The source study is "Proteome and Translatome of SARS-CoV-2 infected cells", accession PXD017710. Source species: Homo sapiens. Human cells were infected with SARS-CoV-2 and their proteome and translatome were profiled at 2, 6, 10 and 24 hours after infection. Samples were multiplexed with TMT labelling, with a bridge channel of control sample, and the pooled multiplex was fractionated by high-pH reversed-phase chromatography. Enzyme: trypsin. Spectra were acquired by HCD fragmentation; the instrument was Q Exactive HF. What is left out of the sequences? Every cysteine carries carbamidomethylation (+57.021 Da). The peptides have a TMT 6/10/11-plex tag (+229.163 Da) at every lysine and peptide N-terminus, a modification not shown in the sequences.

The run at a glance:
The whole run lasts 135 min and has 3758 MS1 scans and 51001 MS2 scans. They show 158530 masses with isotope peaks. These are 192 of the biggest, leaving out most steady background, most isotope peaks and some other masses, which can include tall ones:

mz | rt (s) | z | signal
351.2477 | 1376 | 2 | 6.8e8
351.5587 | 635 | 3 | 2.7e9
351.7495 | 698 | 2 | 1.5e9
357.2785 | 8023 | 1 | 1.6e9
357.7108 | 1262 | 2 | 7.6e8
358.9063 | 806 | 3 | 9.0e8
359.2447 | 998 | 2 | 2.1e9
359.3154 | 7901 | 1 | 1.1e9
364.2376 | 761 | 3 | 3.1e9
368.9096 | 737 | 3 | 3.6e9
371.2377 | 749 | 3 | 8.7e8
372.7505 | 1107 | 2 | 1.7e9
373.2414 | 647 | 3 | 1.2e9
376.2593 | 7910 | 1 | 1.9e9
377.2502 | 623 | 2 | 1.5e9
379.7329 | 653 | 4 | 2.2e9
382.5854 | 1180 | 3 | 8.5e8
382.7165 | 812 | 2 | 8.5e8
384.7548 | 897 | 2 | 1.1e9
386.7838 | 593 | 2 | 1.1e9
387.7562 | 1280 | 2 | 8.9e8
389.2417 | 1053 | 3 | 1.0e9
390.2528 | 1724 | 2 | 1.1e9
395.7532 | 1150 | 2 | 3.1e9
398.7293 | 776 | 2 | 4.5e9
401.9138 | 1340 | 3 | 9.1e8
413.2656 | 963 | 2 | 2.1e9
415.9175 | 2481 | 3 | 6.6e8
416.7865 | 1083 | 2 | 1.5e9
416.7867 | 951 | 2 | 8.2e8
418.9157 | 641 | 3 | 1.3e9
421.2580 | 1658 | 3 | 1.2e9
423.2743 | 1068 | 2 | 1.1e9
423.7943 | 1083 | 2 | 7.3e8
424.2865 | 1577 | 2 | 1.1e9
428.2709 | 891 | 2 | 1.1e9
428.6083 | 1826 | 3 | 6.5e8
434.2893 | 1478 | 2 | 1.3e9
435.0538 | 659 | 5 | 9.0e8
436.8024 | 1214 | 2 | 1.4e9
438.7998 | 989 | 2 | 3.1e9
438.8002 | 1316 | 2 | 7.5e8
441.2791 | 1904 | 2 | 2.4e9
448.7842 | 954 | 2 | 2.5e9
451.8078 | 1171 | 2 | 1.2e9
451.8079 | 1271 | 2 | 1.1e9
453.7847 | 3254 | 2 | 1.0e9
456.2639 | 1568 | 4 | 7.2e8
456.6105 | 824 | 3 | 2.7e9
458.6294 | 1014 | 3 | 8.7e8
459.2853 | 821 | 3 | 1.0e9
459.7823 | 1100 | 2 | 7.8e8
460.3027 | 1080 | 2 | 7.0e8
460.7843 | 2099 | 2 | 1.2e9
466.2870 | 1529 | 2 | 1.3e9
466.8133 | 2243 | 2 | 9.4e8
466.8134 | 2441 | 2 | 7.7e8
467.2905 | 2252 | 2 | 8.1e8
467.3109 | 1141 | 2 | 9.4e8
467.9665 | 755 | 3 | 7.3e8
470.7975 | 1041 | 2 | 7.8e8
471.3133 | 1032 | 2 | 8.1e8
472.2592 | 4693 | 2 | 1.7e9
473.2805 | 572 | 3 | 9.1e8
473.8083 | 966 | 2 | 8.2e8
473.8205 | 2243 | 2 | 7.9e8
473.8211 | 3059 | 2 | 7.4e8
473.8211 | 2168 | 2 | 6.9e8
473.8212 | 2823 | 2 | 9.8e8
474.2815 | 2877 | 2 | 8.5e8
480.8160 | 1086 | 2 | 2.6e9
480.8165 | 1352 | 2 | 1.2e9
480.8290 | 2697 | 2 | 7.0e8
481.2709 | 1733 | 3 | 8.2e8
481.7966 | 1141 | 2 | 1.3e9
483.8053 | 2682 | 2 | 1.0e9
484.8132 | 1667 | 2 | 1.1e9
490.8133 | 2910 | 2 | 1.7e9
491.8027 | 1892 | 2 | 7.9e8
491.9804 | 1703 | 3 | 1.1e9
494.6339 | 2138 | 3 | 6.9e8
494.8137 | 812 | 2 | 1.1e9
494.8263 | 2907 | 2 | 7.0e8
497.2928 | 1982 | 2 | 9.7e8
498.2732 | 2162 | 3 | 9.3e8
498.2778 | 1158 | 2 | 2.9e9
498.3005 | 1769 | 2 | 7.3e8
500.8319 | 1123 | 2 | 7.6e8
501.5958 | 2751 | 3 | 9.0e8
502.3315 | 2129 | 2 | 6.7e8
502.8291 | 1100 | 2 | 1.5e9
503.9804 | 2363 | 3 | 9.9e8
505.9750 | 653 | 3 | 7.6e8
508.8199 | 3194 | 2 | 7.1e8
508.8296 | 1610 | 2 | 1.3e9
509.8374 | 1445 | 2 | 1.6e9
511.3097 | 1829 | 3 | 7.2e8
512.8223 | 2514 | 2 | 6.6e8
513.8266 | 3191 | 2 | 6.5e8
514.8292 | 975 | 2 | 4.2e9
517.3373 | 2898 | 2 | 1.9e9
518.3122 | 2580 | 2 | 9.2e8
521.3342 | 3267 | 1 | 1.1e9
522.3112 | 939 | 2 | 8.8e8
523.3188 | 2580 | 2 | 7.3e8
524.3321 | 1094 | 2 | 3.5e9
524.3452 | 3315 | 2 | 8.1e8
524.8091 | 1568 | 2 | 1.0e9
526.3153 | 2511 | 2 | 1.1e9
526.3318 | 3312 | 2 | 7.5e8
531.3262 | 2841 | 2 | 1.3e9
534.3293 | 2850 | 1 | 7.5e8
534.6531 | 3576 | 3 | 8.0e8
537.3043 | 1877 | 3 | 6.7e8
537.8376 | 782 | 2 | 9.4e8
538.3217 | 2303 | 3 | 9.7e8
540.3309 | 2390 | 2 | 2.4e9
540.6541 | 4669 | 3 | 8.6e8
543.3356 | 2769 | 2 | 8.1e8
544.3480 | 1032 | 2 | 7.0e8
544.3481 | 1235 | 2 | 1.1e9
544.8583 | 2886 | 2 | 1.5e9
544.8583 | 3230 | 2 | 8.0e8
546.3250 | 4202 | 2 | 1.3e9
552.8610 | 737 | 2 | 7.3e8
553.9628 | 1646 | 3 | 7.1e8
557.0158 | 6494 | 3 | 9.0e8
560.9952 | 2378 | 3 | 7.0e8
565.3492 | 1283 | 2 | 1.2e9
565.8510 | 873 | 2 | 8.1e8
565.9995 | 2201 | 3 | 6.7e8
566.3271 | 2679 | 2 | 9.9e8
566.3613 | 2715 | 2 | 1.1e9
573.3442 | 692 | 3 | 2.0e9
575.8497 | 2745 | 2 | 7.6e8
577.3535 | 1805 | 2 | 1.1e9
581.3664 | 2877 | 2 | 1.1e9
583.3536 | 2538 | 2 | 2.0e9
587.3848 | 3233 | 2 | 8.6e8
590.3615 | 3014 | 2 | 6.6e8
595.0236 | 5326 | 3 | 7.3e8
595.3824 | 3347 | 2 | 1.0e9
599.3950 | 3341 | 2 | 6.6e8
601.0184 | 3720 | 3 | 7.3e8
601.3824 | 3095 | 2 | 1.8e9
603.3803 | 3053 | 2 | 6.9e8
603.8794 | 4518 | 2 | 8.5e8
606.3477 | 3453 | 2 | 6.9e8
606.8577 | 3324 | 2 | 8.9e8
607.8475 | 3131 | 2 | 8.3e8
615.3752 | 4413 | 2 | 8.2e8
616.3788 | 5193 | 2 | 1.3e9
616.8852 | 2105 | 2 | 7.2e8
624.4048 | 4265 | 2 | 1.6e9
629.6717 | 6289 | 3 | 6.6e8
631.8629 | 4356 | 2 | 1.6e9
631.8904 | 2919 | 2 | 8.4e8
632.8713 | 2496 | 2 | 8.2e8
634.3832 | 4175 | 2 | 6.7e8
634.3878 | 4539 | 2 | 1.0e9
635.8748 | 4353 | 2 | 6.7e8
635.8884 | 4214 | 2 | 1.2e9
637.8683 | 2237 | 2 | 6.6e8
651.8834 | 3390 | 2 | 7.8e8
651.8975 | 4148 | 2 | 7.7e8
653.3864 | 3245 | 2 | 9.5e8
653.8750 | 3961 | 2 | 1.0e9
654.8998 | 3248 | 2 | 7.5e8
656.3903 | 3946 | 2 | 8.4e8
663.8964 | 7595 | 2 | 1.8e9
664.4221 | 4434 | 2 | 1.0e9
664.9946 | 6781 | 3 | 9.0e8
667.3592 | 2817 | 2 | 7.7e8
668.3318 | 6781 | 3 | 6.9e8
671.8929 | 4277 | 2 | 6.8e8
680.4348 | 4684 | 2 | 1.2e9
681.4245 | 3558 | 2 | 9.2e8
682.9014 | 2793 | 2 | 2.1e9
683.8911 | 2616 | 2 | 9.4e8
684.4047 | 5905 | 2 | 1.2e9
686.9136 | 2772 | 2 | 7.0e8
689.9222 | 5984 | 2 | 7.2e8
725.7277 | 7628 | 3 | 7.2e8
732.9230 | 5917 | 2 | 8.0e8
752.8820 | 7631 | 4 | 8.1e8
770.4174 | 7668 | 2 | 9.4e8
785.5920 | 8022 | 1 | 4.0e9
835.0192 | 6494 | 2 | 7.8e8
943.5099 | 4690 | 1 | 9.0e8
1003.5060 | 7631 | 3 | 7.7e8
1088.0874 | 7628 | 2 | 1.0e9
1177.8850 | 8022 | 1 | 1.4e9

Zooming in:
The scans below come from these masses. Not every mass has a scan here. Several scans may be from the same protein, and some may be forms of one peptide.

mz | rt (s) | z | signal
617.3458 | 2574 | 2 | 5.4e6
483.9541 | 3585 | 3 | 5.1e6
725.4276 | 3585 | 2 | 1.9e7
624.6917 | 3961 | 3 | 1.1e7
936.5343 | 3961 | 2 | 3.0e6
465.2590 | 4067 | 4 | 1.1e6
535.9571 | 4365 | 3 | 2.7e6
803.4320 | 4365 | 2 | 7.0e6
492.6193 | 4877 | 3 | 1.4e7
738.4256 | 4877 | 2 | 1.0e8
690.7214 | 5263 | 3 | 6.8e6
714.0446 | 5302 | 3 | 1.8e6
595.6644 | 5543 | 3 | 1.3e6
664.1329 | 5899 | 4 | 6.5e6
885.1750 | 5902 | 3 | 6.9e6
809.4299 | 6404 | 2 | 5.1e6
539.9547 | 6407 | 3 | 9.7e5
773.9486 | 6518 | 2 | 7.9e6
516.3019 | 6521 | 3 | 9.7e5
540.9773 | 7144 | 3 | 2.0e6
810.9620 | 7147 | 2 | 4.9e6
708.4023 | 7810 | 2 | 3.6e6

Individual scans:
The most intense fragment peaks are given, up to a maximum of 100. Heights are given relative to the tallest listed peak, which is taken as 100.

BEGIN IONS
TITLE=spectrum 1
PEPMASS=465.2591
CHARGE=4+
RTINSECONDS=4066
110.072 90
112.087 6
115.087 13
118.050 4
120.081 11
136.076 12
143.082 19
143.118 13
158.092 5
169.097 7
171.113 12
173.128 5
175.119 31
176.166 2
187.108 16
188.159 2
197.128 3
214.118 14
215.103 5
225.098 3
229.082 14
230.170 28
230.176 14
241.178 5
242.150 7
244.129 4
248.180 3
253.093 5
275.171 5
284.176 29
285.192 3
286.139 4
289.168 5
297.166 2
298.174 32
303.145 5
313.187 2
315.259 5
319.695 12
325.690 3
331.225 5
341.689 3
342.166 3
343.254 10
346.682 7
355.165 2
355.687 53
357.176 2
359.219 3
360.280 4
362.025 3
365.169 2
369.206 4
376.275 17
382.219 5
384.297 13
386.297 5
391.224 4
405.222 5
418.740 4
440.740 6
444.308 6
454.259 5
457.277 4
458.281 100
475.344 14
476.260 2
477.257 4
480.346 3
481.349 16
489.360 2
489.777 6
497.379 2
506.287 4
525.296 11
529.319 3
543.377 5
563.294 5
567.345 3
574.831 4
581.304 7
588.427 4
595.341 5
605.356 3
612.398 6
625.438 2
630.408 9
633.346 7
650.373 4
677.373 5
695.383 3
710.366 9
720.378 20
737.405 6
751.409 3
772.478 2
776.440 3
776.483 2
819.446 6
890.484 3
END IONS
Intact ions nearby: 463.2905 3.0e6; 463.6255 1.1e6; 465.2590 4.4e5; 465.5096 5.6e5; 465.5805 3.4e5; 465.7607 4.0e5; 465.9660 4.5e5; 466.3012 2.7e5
Interpreted peaks: 175.119 = y1, 650.373 = y5, 325.690 = y5++, 737.405 = y6, 369.206 = y6++, 418.740 = y7++, 454.259 = y8++, 489.777 = y9++, 525.296 = y10++, 574.831 = y11++, 343.254 = b1, 458.281 = b2, 595.341 = b3, 298.174 = b3++, 710.366 = b4, 355.687 = b4++, 405.222 = b5++, 440.740 = b6++, 476.260 = b7++, 158.092 = y1-NH3, 477.257 = y3-NH3, 720.378 = y6-NH3, 819.446 = y7-NH3, 890.484 = y8-NH3, 289.168 = b3-H2O++, 346.682 = b4-H2O++, 315.259 = a1, 567.345 = a3, 115.087 = int. AA-CO, 143.082 = int. AA, 143.118 = int. VA-CO, 169.097 = int. VS-H2O, 171.113 = int. VA, 187.108 = int. VS, 214.118 = int. AAA, 215.103 = int. DV, 225.098 = int. DH-CO, 242.150 = int. VAA, 244.129 = int. VSG, 253.093 = int. DH, 286.139 = int. DVA, 313.187 = int. VAAA, 357.176 = int. DVAA, 110.072 = imm. H, 112.087 = imm. R-NH3, 136.076 = imm. Y, 230.170 = whole tag
Potential peptides:
1. LDHDVAAAVSGVYRR (high, 99%)
Protein: Biogenesis of lysosome-related organelles complex 1 subunit 3 (BLOC1S3, Q6QNY0)

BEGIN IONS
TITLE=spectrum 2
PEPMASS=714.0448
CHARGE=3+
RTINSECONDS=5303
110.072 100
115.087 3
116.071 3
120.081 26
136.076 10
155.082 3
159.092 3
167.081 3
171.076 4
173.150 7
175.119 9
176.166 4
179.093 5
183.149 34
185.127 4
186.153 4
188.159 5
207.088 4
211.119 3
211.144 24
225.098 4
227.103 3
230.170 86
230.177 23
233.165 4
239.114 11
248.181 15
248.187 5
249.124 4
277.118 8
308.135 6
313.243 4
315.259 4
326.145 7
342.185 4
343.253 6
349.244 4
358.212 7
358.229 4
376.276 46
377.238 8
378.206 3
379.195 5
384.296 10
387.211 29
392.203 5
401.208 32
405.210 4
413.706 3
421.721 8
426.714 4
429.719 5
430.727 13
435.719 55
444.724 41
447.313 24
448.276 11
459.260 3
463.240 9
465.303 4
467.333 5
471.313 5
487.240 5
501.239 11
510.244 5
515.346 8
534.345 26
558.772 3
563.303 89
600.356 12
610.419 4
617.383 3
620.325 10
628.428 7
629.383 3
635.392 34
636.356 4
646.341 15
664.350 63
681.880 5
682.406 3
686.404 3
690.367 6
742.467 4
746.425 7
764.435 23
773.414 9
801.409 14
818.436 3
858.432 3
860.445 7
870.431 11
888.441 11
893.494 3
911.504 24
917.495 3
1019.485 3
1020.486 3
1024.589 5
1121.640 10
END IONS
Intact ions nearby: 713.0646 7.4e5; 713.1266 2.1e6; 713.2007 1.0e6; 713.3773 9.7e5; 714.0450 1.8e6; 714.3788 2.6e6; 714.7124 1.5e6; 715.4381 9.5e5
Interpreted peaks: 376.276 = y1, 447.313 = y2, 534.345 = y3, 635.392 = y4, 764.435 = y5, 911.504 = y6, 1024.589 = y7, 1121.640 = y8, 377.238 = b1, 448.276 = b2, 563.303 = b3, 664.350 = b4, 801.409 = b5, 401.208 = b5++, 888.441 = b6, 444.724 = b6++, 1019.485 = b7, 510.244 = b7++, 558.772 = b8++, 617.383 = y4-H2O, 746.425 = y5-H2O, 893.494 = y6-H2O, 646.341 = b4-H2O, 392.203 = b5-H2O++, 870.431 = b6-H2O, 435.719 = b6-H2O++, 501.239 = b7-H2O++, 349.244 = a1, 636.356 = a4, 773.414 = a5, 860.445 = a6, 183.149 = int. PL-CO, 207.088 = int. HS-H2O, 211.119 = int. TH-CO, 211.144 = int. PL, 225.098 = int. HS, 239.114 = int. TH, 249.124 = int. FE-CO, 277.118 = int. FE, 308.135 = int. THS-H2O, 326.145 = int. THS, 342.185 = int. MPL, 358.212 = int. PLF, 110.072 = imm. H, 120.081 = imm. F, 230.170 = whole tag, 1020.486 = b7 isotope
Potential peptides:
1. FADTHSMPLFETSAK (high, 99%)
Protein: Ras-related protein Rab-33B (RAB33B, Q9H082)

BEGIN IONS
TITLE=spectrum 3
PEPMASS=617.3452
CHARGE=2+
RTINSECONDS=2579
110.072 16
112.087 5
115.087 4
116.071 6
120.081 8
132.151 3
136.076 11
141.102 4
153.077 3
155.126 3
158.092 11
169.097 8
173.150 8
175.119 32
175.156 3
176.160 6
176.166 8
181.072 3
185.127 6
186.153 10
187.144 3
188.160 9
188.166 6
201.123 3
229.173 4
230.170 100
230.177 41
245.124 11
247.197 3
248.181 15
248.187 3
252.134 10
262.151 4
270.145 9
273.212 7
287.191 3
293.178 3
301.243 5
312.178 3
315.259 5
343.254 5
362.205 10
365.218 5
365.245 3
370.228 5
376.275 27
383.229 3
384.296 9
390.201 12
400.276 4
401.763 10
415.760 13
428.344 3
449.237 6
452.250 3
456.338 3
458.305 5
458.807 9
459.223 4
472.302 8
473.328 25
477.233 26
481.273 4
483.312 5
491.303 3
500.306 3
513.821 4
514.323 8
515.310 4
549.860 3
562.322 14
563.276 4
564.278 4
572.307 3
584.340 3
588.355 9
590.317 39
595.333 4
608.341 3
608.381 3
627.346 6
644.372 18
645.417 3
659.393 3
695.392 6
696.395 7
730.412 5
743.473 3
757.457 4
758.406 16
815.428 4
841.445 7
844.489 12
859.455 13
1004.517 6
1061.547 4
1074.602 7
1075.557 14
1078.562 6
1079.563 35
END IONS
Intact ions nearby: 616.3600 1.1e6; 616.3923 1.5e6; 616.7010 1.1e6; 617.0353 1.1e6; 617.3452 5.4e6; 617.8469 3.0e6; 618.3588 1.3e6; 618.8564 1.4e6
Interpreted peaks: 175.119 = y1, 262.151 = y2, 644.372 = y6, 757.457 = y7, 844.489 = y8, 390.201 = b1, 477.233 = b2, 590.317 = b3, 758.406 = b5, 859.455 = b6, 158.092 = y1-NH3, 245.124 = y2-NH3, 627.346 = y6-NH3, 370.228 = y7-H2O++, 459.223 = b2-H2O, 572.307 = b3-H2O, 841.445 = b6-H2O, 362.205 = a1, 449.237 = a2, 562.322 = a3, 730.412 = a5, 608.341 = prec-H2O++, 252.134 = int. PAT-H2O, 270.145 = int. PAT, 383.229 = int. LPAT, 112.087 = imm. R-NH3, 230.170 = whole tag
Potential peptides:
1. CSLPATLSR (high, 99%)
Protein: Fructose-2,6-bisphosphatase TIGAR (TIGAR, Q9NQ88)

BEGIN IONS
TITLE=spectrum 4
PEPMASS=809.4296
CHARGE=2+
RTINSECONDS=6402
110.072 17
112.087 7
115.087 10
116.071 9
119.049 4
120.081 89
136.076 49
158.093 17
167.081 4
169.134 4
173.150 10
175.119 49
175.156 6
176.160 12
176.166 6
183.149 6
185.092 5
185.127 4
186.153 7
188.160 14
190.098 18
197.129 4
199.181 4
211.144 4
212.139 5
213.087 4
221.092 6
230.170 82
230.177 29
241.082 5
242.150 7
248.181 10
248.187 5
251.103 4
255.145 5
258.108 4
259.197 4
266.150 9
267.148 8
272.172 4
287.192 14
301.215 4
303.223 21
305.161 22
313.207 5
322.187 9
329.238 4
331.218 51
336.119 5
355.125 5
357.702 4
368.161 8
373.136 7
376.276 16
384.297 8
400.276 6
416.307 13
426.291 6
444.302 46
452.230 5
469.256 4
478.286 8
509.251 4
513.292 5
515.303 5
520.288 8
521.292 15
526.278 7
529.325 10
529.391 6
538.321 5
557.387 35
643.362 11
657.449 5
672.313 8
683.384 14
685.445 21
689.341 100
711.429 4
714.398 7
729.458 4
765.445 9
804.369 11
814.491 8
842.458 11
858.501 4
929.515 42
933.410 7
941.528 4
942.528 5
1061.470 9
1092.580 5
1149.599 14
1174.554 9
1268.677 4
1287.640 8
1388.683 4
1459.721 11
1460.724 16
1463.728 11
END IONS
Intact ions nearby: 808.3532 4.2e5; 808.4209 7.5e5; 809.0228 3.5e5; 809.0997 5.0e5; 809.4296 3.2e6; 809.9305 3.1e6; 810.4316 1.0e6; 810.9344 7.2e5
Interpreted peaks: 175.119 = y1, 322.187 = y2, 469.256 = y3, 526.278 = y4, 689.341 = y5, 804.369 = y6, 933.410 = y7, 1061.470 = y8, 1174.554 = y9, 1287.640 = y10, 331.218 = b1, 444.302 = b2, 557.387 = b3, 685.445 = b4, 814.491 = b5, 929.515 = b6, 1092.580 = b7, 1149.599 = b8, 158.093 = y1-NH3, 305.161 = y2-NH3, 452.230 = y3-NH3, 509.251 = y4-NH3, 672.313 = y5-NH3, 426.291 = b2-H2O, 303.223 = a1, 416.307 = a2, 529.391 = a3, 657.449 = a4, 221.092 = int. YG, 242.150 = int. LQ, 258.108 = int. QE, 336.119 = int. DYG, 355.125 = int. QED-H2O, 368.161 = int. YGF, 373.136 = int. QED, 112.087 = imm. R-NH3, 120.081 = imm. F, 136.076 = imm. Y, 230.170 = whole tag
Potential peptides:
1. TLLQEDYGFFR (high, 99%)
Protein: Solute carrier family 12 member 9 (SLC12A9, Q9BXP2)

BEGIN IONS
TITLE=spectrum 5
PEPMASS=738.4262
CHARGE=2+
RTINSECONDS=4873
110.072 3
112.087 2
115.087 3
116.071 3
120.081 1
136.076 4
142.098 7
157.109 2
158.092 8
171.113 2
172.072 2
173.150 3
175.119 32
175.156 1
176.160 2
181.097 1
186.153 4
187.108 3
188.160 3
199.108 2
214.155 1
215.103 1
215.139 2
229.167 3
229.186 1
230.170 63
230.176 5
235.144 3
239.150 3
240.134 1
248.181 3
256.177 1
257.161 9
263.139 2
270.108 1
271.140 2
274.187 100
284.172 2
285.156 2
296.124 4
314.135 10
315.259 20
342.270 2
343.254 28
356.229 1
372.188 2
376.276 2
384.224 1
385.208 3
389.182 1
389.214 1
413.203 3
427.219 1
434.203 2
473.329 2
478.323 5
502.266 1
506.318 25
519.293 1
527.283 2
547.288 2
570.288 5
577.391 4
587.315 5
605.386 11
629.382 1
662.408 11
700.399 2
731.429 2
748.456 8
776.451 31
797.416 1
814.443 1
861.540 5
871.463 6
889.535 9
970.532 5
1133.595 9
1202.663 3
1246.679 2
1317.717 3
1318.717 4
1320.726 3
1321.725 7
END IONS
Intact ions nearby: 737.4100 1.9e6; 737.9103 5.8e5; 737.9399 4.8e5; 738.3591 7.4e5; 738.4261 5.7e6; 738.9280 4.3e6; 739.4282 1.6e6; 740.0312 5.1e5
Interpreted peaks: 175.119 = y1, 274.187 = y2, 389.214 = y3, 587.315 = y5, 700.399 = y6, 814.443 = y7, 871.463 = y8, 970.532 = y9, 1133.595 = y10, 343.254 = b1, 506.318 = b2, 605.386 = b3, 662.408 = b4, 776.451 = b5, 889.535 = b6, 1202.663 = b9, 157.109 = y1-H2O, 158.092 = y1-NH3, 256.177 = y2-H2O, 257.161 = y2-NH3, 372.188 = y3-NH3, 570.288 = y5-NH3, 285.156 = y5-H2O++, 797.416 = y7-NH3, 315.259 = a1, 478.323 = a2, 577.391 = a3, 748.456 = a5, 861.540 = a6, 171.113 = int. PT-CO, 172.072 = int. GN, 181.097 = int. PT-H2O, 187.108 = int. DV-CO, 199.108 = int. PT, 215.103 = int. DV, 235.144 = int. YV-CO, 263.139 = int. YV, 271.140 = int. VGN, 296.124 = int. PTD-H2O, 314.135 = int. PTD, 384.224 = int. VGNL, 413.203 = int. PTDV, 427.219 = int. LPTD, 434.203 = int. YVGN, 112.087 = imm. R-NH3, 136.076 = imm. Y, 230.170 = whole tag
Potential peptides:
1. IYVGNLPTDVR (high, 99%)
Protein: Serine/arginine-rich splicing factor 9 (SRSF9, Q13242)

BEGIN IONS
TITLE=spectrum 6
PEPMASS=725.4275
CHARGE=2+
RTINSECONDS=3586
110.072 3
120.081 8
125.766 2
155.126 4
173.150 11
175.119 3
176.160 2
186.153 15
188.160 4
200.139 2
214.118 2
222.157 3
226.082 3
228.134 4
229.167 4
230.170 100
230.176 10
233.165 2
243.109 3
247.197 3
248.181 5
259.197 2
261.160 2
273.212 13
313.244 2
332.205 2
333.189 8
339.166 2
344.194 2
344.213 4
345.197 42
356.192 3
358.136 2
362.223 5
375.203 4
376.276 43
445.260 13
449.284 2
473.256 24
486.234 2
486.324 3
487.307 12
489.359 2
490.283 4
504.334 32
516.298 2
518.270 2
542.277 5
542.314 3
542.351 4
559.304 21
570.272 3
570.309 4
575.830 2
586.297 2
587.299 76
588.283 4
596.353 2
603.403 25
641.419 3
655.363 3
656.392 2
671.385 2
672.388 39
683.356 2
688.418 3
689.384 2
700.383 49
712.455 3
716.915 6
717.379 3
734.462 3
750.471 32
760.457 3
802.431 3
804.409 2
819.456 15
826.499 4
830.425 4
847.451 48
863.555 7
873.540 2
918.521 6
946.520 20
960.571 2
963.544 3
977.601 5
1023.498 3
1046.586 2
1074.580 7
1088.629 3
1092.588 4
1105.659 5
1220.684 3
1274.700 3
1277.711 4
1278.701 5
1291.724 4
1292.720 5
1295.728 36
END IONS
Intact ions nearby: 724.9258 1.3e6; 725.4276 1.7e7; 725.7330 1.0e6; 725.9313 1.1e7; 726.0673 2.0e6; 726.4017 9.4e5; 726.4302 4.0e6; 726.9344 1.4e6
Interpreted peaks: 376.276 = y1, 504.334 = y2, 603.403 = y3, 750.471 = y4, 863.555 = y5, 977.601 = y6, 1105.659 = y7, 345.197 = b1, 473.256 = b2, 587.299 = b3, 700.383 = b4, 847.451 = b5, 946.520 = b6, 1074.580 = b7, 486.324 = y2-H2O, 487.307 = y2-NH3, 960.571 = y6-NH3, 1088.629 = y7-NH3, 570.272 = b3-NH3, 683.356 = b4-NH3, 830.425 = b5-NH3, 445.260 = a2, 559.304 = a3, 672.388 = a4, 819.456 = a5, 918.521 = a6, 1046.586 = a7, 716.915 = prec-NH3++, 200.139 = int. NI-CO, 228.134 = int. NI, 233.165 = int. IF-CO, 243.109 = int. QN, 261.160 = int. IF, 356.192 = int. QNI, 375.203 = int. NIF, 120.081 = imm. F, 230.170 = whole tag
Potential peptides:
1. DQNIFVQK (high, 99%)
Protein: Biliverdin reductase A (BLVRA, P53004)
Probably mixed in: VVNVANVGAVPSGQDNIHR, charge 3, m/z 725.73; its peaks: 175.119 = y1, 542.351 = b3, 641.419 = b4, 712.455 = b5, 826.499 = b6, 1023.498 = y9

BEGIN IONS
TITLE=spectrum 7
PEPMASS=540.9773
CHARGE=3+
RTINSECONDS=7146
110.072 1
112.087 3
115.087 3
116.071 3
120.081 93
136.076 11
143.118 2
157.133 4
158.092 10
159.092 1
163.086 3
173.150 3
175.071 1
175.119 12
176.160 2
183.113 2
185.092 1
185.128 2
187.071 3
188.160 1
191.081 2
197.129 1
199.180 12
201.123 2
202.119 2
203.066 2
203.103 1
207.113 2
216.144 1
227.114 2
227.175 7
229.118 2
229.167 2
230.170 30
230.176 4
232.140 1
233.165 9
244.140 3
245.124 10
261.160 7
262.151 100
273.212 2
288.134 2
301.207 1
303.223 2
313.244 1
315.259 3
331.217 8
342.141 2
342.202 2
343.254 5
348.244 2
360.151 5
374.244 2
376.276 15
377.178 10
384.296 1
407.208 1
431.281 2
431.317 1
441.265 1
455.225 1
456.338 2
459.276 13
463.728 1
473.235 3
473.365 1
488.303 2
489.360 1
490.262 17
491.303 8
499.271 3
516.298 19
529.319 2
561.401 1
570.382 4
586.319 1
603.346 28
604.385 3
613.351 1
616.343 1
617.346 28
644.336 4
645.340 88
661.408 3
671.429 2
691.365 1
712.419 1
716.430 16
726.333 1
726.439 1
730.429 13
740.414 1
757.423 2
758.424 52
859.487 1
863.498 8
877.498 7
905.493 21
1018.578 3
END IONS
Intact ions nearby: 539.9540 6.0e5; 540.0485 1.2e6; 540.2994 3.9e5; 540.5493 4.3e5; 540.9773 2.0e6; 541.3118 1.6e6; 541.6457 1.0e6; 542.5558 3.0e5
Interpreted peaks: 175.119 = y1, 262.151 = y2, 377.178 = y3, 490.262 = y4, 603.346 = y5, 716.430 = y6, 863.498 = y7, 331.217 = b1, 459.276 = b2, 516.298 = b3, 645.340 = b4, 758.424 = b5, 905.493 = b6, 1018.578 = b7, 158.092 = y1-NH3, 244.140 = y2-H2O, 245.124 = y2-NH3, 360.151 = y3-NH3, 473.235 = y4-NH3, 586.319 = y5-NH3, 441.265 = b2-H2O, 499.271 = b3-NH3, 740.414 = b5-H2O, 303.223 = a1, 431.281 = a2, 488.303 = a3, 617.346 = a4, 730.429 = a5, 877.498 = a6, 175.071 = int. DS-CO, 187.071 = int. GE, 199.180 = int. LL-CO, 201.123 = int. LD-CO, 203.066 = int. DS, 227.175 = int. LL, 229.118 = int. LD, 233.165 = int. LF-CO, 261.160 = int. LF, 342.202 = int. LLD, 374.244 = int. LFL, 112.087 = imm. R-NH3, 120.081 = imm. F, 230.170 = whole tag
Potential peptides:
1. TQGELFLLLDSR (high, 99%)
Protein: Superkiller complex protein 2 (SKIC2, Q15477)

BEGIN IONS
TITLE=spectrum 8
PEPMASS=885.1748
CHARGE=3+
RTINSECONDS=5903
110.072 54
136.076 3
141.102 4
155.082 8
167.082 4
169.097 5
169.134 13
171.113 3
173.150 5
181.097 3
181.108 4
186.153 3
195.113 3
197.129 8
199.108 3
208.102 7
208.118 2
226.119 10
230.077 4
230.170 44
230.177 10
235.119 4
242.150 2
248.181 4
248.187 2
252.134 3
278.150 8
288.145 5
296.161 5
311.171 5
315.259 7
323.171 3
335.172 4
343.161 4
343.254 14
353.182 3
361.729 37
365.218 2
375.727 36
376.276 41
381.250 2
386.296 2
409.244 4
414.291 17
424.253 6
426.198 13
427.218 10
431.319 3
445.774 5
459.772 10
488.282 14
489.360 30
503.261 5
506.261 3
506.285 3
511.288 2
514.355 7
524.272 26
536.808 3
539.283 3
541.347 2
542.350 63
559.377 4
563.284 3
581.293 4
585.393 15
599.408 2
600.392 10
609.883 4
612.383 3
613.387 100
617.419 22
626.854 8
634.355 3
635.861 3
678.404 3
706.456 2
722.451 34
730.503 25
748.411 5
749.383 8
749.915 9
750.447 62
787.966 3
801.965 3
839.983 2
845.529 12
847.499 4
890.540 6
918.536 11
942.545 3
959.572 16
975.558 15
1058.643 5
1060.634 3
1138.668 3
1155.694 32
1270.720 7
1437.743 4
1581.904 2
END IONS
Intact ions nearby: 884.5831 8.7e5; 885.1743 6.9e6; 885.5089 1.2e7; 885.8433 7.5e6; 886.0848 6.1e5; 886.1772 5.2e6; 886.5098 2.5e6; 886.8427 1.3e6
Interpreted peaks: 376.276 = y1, 489.360 = y2, 617.419 = y3, 730.503 = y4, 845.529 = y5, 959.572 = y6, 1058.643 = y7, 1155.694 = y8, 1581.904 = y12, 839.983 = y13++, 343.254 = b1, 414.291 = b2, 542.350 = b3, 613.387 = b4, 750.447 = b5, 375.727 = b5++, 847.499 = b6, 424.253 = b6++, 918.536 = b7, 459.772 = b7++, 975.558 = b8, 488.282 = b8++, 536.808 = b9++, 1270.720 = b11, 635.861 = b11++, 749.915 = b13++, 599.408 = y3-H2O, 600.392 = y3-NH3, 942.545 = y6-NH3, 1138.668 = y8-NH3, 626.854 = b11-H2O++, 315.259 = a1, 386.296 = a2, 514.355 = a3, 585.393 = a4, 722.451 = a5, 890.540 = a7, 141.102 = int. PA-CO, 155.082 = int. GP, 169.097 = int. PA, 169.134 = int. PV-CO, 171.113 = int. PT-CO, 181.097 = int. PT-H2O, 195.113 = int. PP, 197.129 = int. PV, 199.108 = int. PT, 226.119 = int. PAG, 230.077 = int. ND, 235.119 = int. HP, 242.150 = int. LQ, 252.134 = int. GPP, 278.150 = int. PPT-H2O, 296.161 = int. PPT, 311.171 = int. PVN, 323.171 = int. PAGP, 343.161 = int. NDL, 353.182 = int. GPPT, 409.244 = int. PPTL, 426.198 = int. DPVN, 427.218 = int. PTLD, 524.272 = int. PPTLD, 539.283 = int. PVNDL, 110.072 = imm. H, 230.170 = whole tag
Potential peptides:
1. LAQAHPAGPPTLDPVNDLQLK (high, 99%)
Protein: Superkiller complex protein 2 (SKIC2, Q15477)

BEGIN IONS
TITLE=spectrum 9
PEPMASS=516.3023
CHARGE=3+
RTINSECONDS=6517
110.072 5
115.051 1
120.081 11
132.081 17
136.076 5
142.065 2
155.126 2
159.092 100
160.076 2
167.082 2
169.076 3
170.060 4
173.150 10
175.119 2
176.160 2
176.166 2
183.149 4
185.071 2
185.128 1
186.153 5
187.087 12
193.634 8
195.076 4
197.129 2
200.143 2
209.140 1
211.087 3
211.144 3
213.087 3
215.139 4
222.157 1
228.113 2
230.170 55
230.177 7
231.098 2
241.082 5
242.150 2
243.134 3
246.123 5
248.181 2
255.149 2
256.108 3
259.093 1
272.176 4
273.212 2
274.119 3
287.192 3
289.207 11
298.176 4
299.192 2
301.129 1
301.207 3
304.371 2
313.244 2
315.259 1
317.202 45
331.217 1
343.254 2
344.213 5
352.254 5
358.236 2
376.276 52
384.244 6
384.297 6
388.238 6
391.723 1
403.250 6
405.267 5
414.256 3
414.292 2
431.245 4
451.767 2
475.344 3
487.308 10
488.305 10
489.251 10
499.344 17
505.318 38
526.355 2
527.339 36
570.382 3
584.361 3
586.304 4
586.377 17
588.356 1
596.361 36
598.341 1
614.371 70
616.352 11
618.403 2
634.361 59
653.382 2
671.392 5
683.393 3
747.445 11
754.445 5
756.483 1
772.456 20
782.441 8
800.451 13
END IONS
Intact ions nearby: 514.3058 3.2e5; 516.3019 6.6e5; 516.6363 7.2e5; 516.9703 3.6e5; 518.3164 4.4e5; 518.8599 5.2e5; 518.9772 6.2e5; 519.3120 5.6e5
Interpreted peaks: 376.276 = y1, 505.318 = y2, 634.361 = y3, 747.445 = y4, 317.202 = b1, 414.256 = b2, 527.339 = b3, 614.371 = b4, 800.451 = b5, 487.308 = y2-H2O, 616.352 = y3-H2O, 596.361 = b4-H2O, 782.441 = b5-H2O, 289.207 = a1, 499.344 = a3, 586.377 = a4, 772.456 = a5, 183.149 = int. PL-CO, 211.144 = int. PL, 215.139 = int. IE-CO, 231.098 = int. EE-CO, 241.082 = int. EE-H2O, 243.134 = int. IE, 246.123 = int. SW-CO, 256.108 = int. SW-H2O, 259.093 = int. EE, 274.119 = int. SW, 298.176 = int. PLS, 159.092 = imm. W, 230.170 = whole tag
Potential peptides:
1. SPLSWIEEK (high, 99%)
Protein: Biliverdin reductase A (BLVRA, P53004)

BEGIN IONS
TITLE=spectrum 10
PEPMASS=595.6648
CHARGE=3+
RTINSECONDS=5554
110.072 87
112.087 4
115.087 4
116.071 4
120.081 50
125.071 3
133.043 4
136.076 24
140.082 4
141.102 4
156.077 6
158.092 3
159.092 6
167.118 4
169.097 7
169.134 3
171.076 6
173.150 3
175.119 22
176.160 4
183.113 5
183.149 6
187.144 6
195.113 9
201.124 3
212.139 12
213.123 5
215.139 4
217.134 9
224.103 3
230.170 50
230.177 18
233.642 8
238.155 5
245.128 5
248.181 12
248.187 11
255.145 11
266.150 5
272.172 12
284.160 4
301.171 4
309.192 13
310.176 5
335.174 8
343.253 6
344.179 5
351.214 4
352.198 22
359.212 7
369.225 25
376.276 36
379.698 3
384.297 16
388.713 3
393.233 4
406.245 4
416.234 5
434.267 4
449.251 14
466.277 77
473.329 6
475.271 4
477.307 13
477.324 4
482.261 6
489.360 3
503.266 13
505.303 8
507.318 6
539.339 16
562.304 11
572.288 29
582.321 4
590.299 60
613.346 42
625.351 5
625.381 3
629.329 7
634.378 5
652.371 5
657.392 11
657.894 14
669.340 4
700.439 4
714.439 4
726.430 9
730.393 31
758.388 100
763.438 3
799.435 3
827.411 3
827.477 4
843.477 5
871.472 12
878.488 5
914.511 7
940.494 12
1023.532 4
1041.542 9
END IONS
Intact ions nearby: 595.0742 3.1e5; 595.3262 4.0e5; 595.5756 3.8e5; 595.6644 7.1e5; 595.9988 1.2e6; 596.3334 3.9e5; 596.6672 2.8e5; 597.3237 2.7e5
Interpreted peaks: 175.119 = y1, 272.172 = y2, 369.225 = y3, 466.277 = y4, 233.642 = y4++, 613.346 = y5, 726.430 = y6, 827.477 = y7, 914.511 = y8, 359.212 = b1, 416.234 = b2, 503.266 = b3, 590.299 = b4, 758.388 = b6, 871.472 = b7, 158.092 = y1-NH3, 255.145 = y2-NH3, 351.214 = y3-H2O, 352.198 = y3-NH3, 449.251 = y4-NH3, 572.288 = b4-H2O, 669.340 = b5-H2O, 940.494 = b8-H2O, 1041.542 = b9-H2O, 475.271 = a3, 562.304 = a4, 730.393 = a6, 843.477 = a7, 141.102 = int. PA-CO, 167.118 = int. PP-CO, 169.097 = int. PA, 183.113 = int. LS-H2O, 187.144 = int. TL-CO, 195.113 = int. PP, 201.124 = int. LS, 215.139 = int. TL, 217.134 = int. FP-CO, 245.128 = int. FP, 112.087 = imm. R-NH3, 120.081 = imm. F, 230.170 = whole tag
Potential peptides:
1. EGSSPALSTLFPPPR (high, 99%)
Protein: Solute carrier family 12 member 9 (SLC12A9, Q9BXP2)

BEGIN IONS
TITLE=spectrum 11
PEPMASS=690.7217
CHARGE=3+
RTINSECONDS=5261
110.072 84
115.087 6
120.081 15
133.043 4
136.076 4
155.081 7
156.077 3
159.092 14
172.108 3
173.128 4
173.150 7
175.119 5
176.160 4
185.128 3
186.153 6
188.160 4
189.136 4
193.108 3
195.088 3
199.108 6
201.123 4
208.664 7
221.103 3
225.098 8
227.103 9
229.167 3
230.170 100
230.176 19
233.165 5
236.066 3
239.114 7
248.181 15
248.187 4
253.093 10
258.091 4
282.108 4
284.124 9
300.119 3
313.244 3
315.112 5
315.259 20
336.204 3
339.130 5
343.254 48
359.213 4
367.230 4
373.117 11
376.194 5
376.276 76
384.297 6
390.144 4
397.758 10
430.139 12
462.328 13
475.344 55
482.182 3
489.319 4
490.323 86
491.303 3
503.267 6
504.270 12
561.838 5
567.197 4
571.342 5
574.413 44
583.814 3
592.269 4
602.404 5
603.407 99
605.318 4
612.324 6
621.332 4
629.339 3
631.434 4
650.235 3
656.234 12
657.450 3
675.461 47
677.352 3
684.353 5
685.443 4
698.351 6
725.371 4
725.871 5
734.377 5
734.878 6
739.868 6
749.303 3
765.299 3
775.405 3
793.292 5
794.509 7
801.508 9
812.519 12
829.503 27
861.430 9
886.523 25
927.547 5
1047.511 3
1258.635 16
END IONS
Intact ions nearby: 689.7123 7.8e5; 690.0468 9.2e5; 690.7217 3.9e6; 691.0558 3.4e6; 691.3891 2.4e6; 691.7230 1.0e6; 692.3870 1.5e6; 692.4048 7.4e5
Interpreted peaks: 376.276 = y1, 475.344 = y2, 574.413 = y3, 675.461 = y4, 812.519 = y5, 927.547 = y6, 621.332 = y9++, 734.377 = y11++, 343.254 = b1, 490.323 = b2, 603.407 = b3, 829.503 = b5, 886.523 = b6, 1258.635 = b9, 698.351 = b10++, 657.450 = y4-H2O, 794.509 = y5-H2O, 397.758 = y5-H2O++, 583.814 = y8-H2O++, 612.324 = y9-H2O++, 725.371 = y11-H2O++, 739.868 = b11-H2O++, 315.259 = a1, 462.328 = a2, 801.508 = a5, 155.081 = int. GP, 173.128 = int. TV-CO, 199.108 = int. PE-CO, 201.123 = int. TV, 221.103 = int. HT-H2O, 225.098 = int. DH-CO, 227.103 = int. PE, 239.114 = int. HT, 253.093 = int. DH, 258.091 = int. PC, 284.124 = int. PEG, 315.112 = int. GPC, 373.117 = int. PCD, 430.139 = int. GPCD, 656.234 = int. PEGPCD, 110.072 = imm. H, 120.081 = imm. F, 133.043 = imm. C(cam), 230.170 = whole tag, 725.871 = y11-H2O++ isotope, 734.878 = y11++ isotope
Potential peptides:
1. LFLPEGPCDHTVVK (high, 99%)
Protein: Superkiller complex protein 2 (SKIC2, Q15477)

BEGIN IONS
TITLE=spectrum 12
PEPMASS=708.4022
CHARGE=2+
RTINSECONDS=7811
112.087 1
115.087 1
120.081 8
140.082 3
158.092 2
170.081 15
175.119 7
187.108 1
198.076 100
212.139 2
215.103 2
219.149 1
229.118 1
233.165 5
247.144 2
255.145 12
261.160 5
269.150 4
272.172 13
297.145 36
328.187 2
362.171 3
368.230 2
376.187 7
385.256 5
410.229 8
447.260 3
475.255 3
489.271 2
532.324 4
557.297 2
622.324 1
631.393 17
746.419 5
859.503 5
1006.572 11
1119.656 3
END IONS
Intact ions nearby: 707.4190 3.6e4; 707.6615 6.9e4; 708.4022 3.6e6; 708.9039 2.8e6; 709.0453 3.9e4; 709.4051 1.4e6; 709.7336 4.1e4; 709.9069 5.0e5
Interpreted peaks: no ion series assigned
Potential peptides: unassigned

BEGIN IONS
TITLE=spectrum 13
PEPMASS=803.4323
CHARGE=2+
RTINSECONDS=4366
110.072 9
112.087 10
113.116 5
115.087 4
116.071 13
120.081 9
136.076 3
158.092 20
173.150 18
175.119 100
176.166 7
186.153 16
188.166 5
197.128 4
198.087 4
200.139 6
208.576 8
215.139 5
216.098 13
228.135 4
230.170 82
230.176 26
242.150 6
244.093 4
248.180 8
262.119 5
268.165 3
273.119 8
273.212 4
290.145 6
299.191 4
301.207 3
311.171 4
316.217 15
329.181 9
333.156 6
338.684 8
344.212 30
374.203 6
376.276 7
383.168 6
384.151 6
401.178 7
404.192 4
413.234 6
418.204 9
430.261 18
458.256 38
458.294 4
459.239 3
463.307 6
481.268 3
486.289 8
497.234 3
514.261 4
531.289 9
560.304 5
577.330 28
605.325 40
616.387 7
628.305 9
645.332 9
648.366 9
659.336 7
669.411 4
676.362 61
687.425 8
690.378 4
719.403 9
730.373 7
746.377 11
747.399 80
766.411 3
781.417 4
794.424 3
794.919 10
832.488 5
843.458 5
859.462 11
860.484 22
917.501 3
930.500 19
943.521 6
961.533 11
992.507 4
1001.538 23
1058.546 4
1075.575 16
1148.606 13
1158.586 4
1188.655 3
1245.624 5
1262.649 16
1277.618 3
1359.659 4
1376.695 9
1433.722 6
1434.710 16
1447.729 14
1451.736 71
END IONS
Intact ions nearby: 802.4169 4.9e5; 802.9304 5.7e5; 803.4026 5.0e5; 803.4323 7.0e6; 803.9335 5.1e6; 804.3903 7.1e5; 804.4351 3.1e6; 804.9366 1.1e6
Interpreted peaks: 175.119 = y1, 290.145 = y2, 418.204 = y3, 531.289 = y4, 645.332 = y5, 746.377 = y6, 859.462 = y7, 930.500 = y8, 1001.538 = y9, 1148.606 = y10, 1262.649 = y11, 344.212 = b1, 458.256 = b2, 605.325 = b3, 676.362 = b4, 747.399 = b5, 860.484 = b6, 961.533 = b7, 1075.575 = b8, 1188.655 = b9, 158.092 = y1-NH3, 273.119 = y2-NH3, 401.178 = y3-NH3, 514.261 = y4-NH3, 628.305 = y5-NH3, 1245.624 = y11-NH3, 659.336 = b4-NH3, 730.373 = b5-NH3, 843.458 = b6-NH3, 943.521 = b7-H2O, 1058.546 = b8-NH3, 316.217 = a1, 430.261 = a2, 577.330 = a3, 648.366 = a4, 719.403 = a5, 832.488 = a6, 794.424 = prec-H2O++, 794.919 = prec-NH3++, 197.128 = int. LT-H2O, 198.087 = int. TN-H2O, 200.139 = int. NL-CO, 215.139 = int. LT, 216.098 = int. TN, 228.135 = int. NL, 242.150 = int. LQ, 244.093 = int. QD, 262.119 = int. NF, 311.171 = int. LTN-H2O, 329.181 = int. LTN, 333.156 = int. NFA, 404.192 = int. NFAA, 112.087 = imm. R-NH3, 120.081 = imm. F, 230.170 = whole tag
Potential peptides:
1. NNFAALTNLQDR (high, 99%)
Protein: 3',5'-cyclic-AMP phosphodiesterase 4D (PDE4D, Q08499)

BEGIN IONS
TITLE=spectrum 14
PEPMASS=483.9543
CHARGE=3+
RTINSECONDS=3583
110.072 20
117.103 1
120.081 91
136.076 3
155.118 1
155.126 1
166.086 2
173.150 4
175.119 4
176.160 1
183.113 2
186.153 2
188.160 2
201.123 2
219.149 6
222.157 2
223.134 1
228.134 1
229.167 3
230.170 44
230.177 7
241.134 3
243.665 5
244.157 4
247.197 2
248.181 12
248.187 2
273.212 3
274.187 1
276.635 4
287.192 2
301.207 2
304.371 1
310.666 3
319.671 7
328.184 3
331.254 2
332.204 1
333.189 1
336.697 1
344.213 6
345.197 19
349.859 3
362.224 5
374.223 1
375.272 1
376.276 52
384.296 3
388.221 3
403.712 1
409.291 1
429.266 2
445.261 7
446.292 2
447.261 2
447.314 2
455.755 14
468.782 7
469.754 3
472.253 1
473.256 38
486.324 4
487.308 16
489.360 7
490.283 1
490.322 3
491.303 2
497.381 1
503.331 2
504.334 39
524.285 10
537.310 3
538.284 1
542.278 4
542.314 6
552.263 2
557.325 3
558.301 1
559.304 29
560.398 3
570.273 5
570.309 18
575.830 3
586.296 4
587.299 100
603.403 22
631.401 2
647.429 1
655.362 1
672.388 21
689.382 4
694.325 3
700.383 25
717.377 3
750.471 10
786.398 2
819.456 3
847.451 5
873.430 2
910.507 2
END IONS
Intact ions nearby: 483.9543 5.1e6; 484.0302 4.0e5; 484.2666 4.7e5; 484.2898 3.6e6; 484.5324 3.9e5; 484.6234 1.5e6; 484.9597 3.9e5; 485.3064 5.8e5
The same neutral mass as scan 6, at another charge and at about the same time. Shared peaks include that scan's b2, b3, b4, b5, y1, y2, y3 and y4.
Interpreted peaks: 376.276 = y1, 504.334 = y2, 603.403 = y3, 750.471 = y4, 345.197 = b1, 473.256 = b2, 587.299 = b3, 700.383 = b4, 847.451 = b5, 486.324 = y2-H2O, 487.308 = y2-NH3, 244.157 = y2-NH3++, 570.273 = b3-NH3, 445.261 = a2, 559.304 = a3, 672.388 = a4, 819.456 = a5, 228.134 = int. NI, 120.081 = imm. F, 230.170 = whole tag
Potential peptides:
1. DQNIFVQK (high, 99%)
Protein: Biliverdin reductase A (BLVRA, P53004)

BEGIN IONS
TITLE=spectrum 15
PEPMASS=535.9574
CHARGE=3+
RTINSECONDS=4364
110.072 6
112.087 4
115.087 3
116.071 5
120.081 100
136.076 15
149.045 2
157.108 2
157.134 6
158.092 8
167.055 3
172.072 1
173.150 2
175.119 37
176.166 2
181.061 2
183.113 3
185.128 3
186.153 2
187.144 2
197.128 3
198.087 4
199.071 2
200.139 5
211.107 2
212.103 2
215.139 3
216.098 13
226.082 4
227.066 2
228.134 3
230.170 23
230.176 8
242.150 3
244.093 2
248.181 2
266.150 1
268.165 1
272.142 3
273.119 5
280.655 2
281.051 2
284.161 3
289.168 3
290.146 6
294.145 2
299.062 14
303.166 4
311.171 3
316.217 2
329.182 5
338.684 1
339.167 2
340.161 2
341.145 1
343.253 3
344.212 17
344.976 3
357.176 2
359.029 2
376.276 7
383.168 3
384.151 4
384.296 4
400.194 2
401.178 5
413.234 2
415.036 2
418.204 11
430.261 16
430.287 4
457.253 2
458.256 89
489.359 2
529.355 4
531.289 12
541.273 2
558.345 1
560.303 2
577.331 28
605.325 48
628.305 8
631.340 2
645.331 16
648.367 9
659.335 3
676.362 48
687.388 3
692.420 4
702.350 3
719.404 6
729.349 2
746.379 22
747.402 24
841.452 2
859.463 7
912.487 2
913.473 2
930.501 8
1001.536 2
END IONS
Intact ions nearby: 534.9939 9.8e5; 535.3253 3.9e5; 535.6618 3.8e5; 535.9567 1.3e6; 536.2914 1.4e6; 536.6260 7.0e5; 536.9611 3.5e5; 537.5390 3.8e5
The same neutral mass as scan 13, in a different charge state and at about the same time. Shared peaks include that scan's y2, y3, y4, y5, y6, y7, y8 and y9.
Interpreted peaks: 175.119 = y1, 290.146 = y2, 418.204 = y3, 531.289 = y4, 266.150 = y4++, 645.331 = y5, 746.379 = y6, 859.463 = y7, 930.501 = y8, 1001.536 = y9, 344.212 = b1, 458.256 = b2, 605.325 = b3, 676.362 = b4, 747.402 = b5, 157.108 = y1-H2O, 158.092 = y1-NH3, 273.119 = y2-NH3, 400.194 = y3-H2O, 401.178 = y3-NH3, 628.305 = y5-NH3, 729.349 = y6-NH3, 841.452 = y7-H2O, 912.487 = y8-H2O, 913.473 = y8-NH3, 659.335 = b4-NH3, 316.217 = a1, 430.261 = a2, 577.331 = a3, 648.367 = a4, 719.404 = a5, 157.134 = int. AL-CO, 185.128 = int. AL, 187.144 = int. LT-CO, 197.128 = int. LT-H2O, 198.087 = int. TN-H2O, 200.139 = int. NL-CO, 215.139 = int. LT, 216.098 = int. TN, 228.134 = int. NL, 242.150 = int. LQ, 244.093 = int. QD, 311.171 = int. LTN-H2O, 329.182 = int. LTN, 357.176 = int. LQD, 112.087 = imm. R-NH3, 120.081 = imm. F, 230.170 = whole tag
Potential peptides:
1. NNFAALTNLQDR (high, 99%)
Protein: 3',5'-cyclic-AMP phosphodiesterase 4D (PDE4D, Q08499)

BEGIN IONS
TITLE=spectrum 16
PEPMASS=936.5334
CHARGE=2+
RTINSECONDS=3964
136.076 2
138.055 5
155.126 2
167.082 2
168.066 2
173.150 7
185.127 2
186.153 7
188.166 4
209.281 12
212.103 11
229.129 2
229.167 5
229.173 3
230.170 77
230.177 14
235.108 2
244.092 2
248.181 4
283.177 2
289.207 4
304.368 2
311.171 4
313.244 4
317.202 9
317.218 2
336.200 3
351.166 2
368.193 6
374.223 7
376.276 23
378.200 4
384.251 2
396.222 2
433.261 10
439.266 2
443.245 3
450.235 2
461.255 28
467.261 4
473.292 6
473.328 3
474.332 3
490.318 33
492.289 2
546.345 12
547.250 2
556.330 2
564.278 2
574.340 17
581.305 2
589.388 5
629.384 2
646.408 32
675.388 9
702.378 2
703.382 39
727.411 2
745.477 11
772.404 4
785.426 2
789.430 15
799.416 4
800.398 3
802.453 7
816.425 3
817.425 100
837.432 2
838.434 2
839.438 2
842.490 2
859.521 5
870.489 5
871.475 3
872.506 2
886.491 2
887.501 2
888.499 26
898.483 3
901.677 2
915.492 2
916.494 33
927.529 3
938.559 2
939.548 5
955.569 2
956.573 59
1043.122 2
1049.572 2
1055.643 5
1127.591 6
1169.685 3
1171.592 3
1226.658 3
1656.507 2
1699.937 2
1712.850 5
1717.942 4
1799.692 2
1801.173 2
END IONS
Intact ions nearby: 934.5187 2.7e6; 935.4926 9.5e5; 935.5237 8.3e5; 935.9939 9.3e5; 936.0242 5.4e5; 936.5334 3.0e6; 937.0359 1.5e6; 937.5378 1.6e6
Interpreted peaks: 376.276 = y1, 490.318 = y2, 589.388 = y3, 646.408 = y4, 745.477 = y5, 859.521 = y6, 956.573 = y7, 1055.643 = y8, 1169.685 = y9, 317.202 = b1, 374.223 = b2, 461.255 = b3, 574.340 = b4, 703.382 = b5, 817.425 = b6, 916.494 = b7, 1127.591 = b9, 1226.658 = b10, 473.292 = y2-NH3, 629.384 = y4-NH3, 842.490 = y6-NH3, 939.548 = y7-NH3, 443.245 = b3-H2O, 556.330 = b4-H2O, 799.416 = b6-H2O, 800.398 = b6-NH3, 898.483 = b7-H2O, 289.207 = a1, 433.261 = a3, 546.345 = a4, 675.388 = a5, 789.430 = a6, 888.499 = a7, 927.529 = prec-H2O++, 212.103 = int. PN, 244.092 = int. EN, 311.171 = int. NVP, 368.193 = int. PNVG, 467.261 = int. PNVGV, 581.305 = int. PNVGVN, 230.170 = whole tag
Potential peptides:
1. SGSLENVPNVGVNK (high, 99%)
Protein: Biliverdin reductase A (BLVRA, P53004)

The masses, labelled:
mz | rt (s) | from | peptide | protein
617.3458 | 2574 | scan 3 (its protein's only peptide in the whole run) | CSLPATLSR | TIGAR (rests on one peptide)
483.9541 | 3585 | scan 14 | DQNIFVQK | BLVRA
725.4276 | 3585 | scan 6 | DQNIFVQK | BLVRA
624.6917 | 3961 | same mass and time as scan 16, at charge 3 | SGSLENVPNVGVNK | BLVRA
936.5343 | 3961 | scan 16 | SGSLENVPNVGVNK | BLVRA
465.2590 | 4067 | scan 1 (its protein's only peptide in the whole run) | LDHDVAAAVSGVYRR | BLOC1S3 (rests on one peptide)
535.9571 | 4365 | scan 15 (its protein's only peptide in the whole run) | NNFAALTNLQDR | PDE4D (rests on one peptide)
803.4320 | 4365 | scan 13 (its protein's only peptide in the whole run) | NNFAALTNLQDR | PDE4D (rests on one peptide)
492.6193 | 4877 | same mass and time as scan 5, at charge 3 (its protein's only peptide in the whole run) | IYVGNLPTDVR | SRSF9 (rests on one peptide)
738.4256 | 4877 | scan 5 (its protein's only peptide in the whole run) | IYVGNLPTDVR | SRSF9 (rests on one peptide)
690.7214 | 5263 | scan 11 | LFLPEGPCDHTVVK | SKIC2
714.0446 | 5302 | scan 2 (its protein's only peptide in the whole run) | FADTHSMPLFETSAK | RAB33B (rests on one peptide)
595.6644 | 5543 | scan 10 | EGSSPALSTLFPPPR | SLC12A9
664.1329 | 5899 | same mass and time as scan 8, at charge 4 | LAQAHPAGPPTLDPVNDLQLK | SKIC2
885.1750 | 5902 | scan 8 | LAQAHPAGPPTLDPVNDLQLK | SKIC2
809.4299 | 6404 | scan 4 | TLLQEDYGFFR | SLC12A9
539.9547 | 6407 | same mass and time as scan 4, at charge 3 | TLLQEDYGFFR | SLC12A9
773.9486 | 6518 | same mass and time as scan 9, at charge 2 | SPLSWIEEK | BLVRA
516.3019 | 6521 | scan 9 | SPLSWIEEK | BLVRA
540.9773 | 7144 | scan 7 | TQGELFLLLDSR | SKIC2
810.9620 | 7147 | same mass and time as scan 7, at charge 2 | TQGELFLLLDSR | SKIC2
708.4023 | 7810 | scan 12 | unlabelled | -

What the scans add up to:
- Scans 4 and 10: 2 peptides of Solute carrier family 12 member 9 (SLC12A9, Q9BXP2). These scans cover residues 327-337 and 656-670 of its 914 residues.
- Scans 6, 9, 14 and 16: 3 peptides of Biliverdin reductase A (BLVRA, P53004). These scans cover residues 211-219, 235-248 and 254-261 of its 296 residues.
- Scans 7, 8 and 11: 3 peptides of Superkiller complex protein 2 (SKIC2, Q15477). These scans cover residues 499-510, 906-919 and 971-991 of its 1246 residues.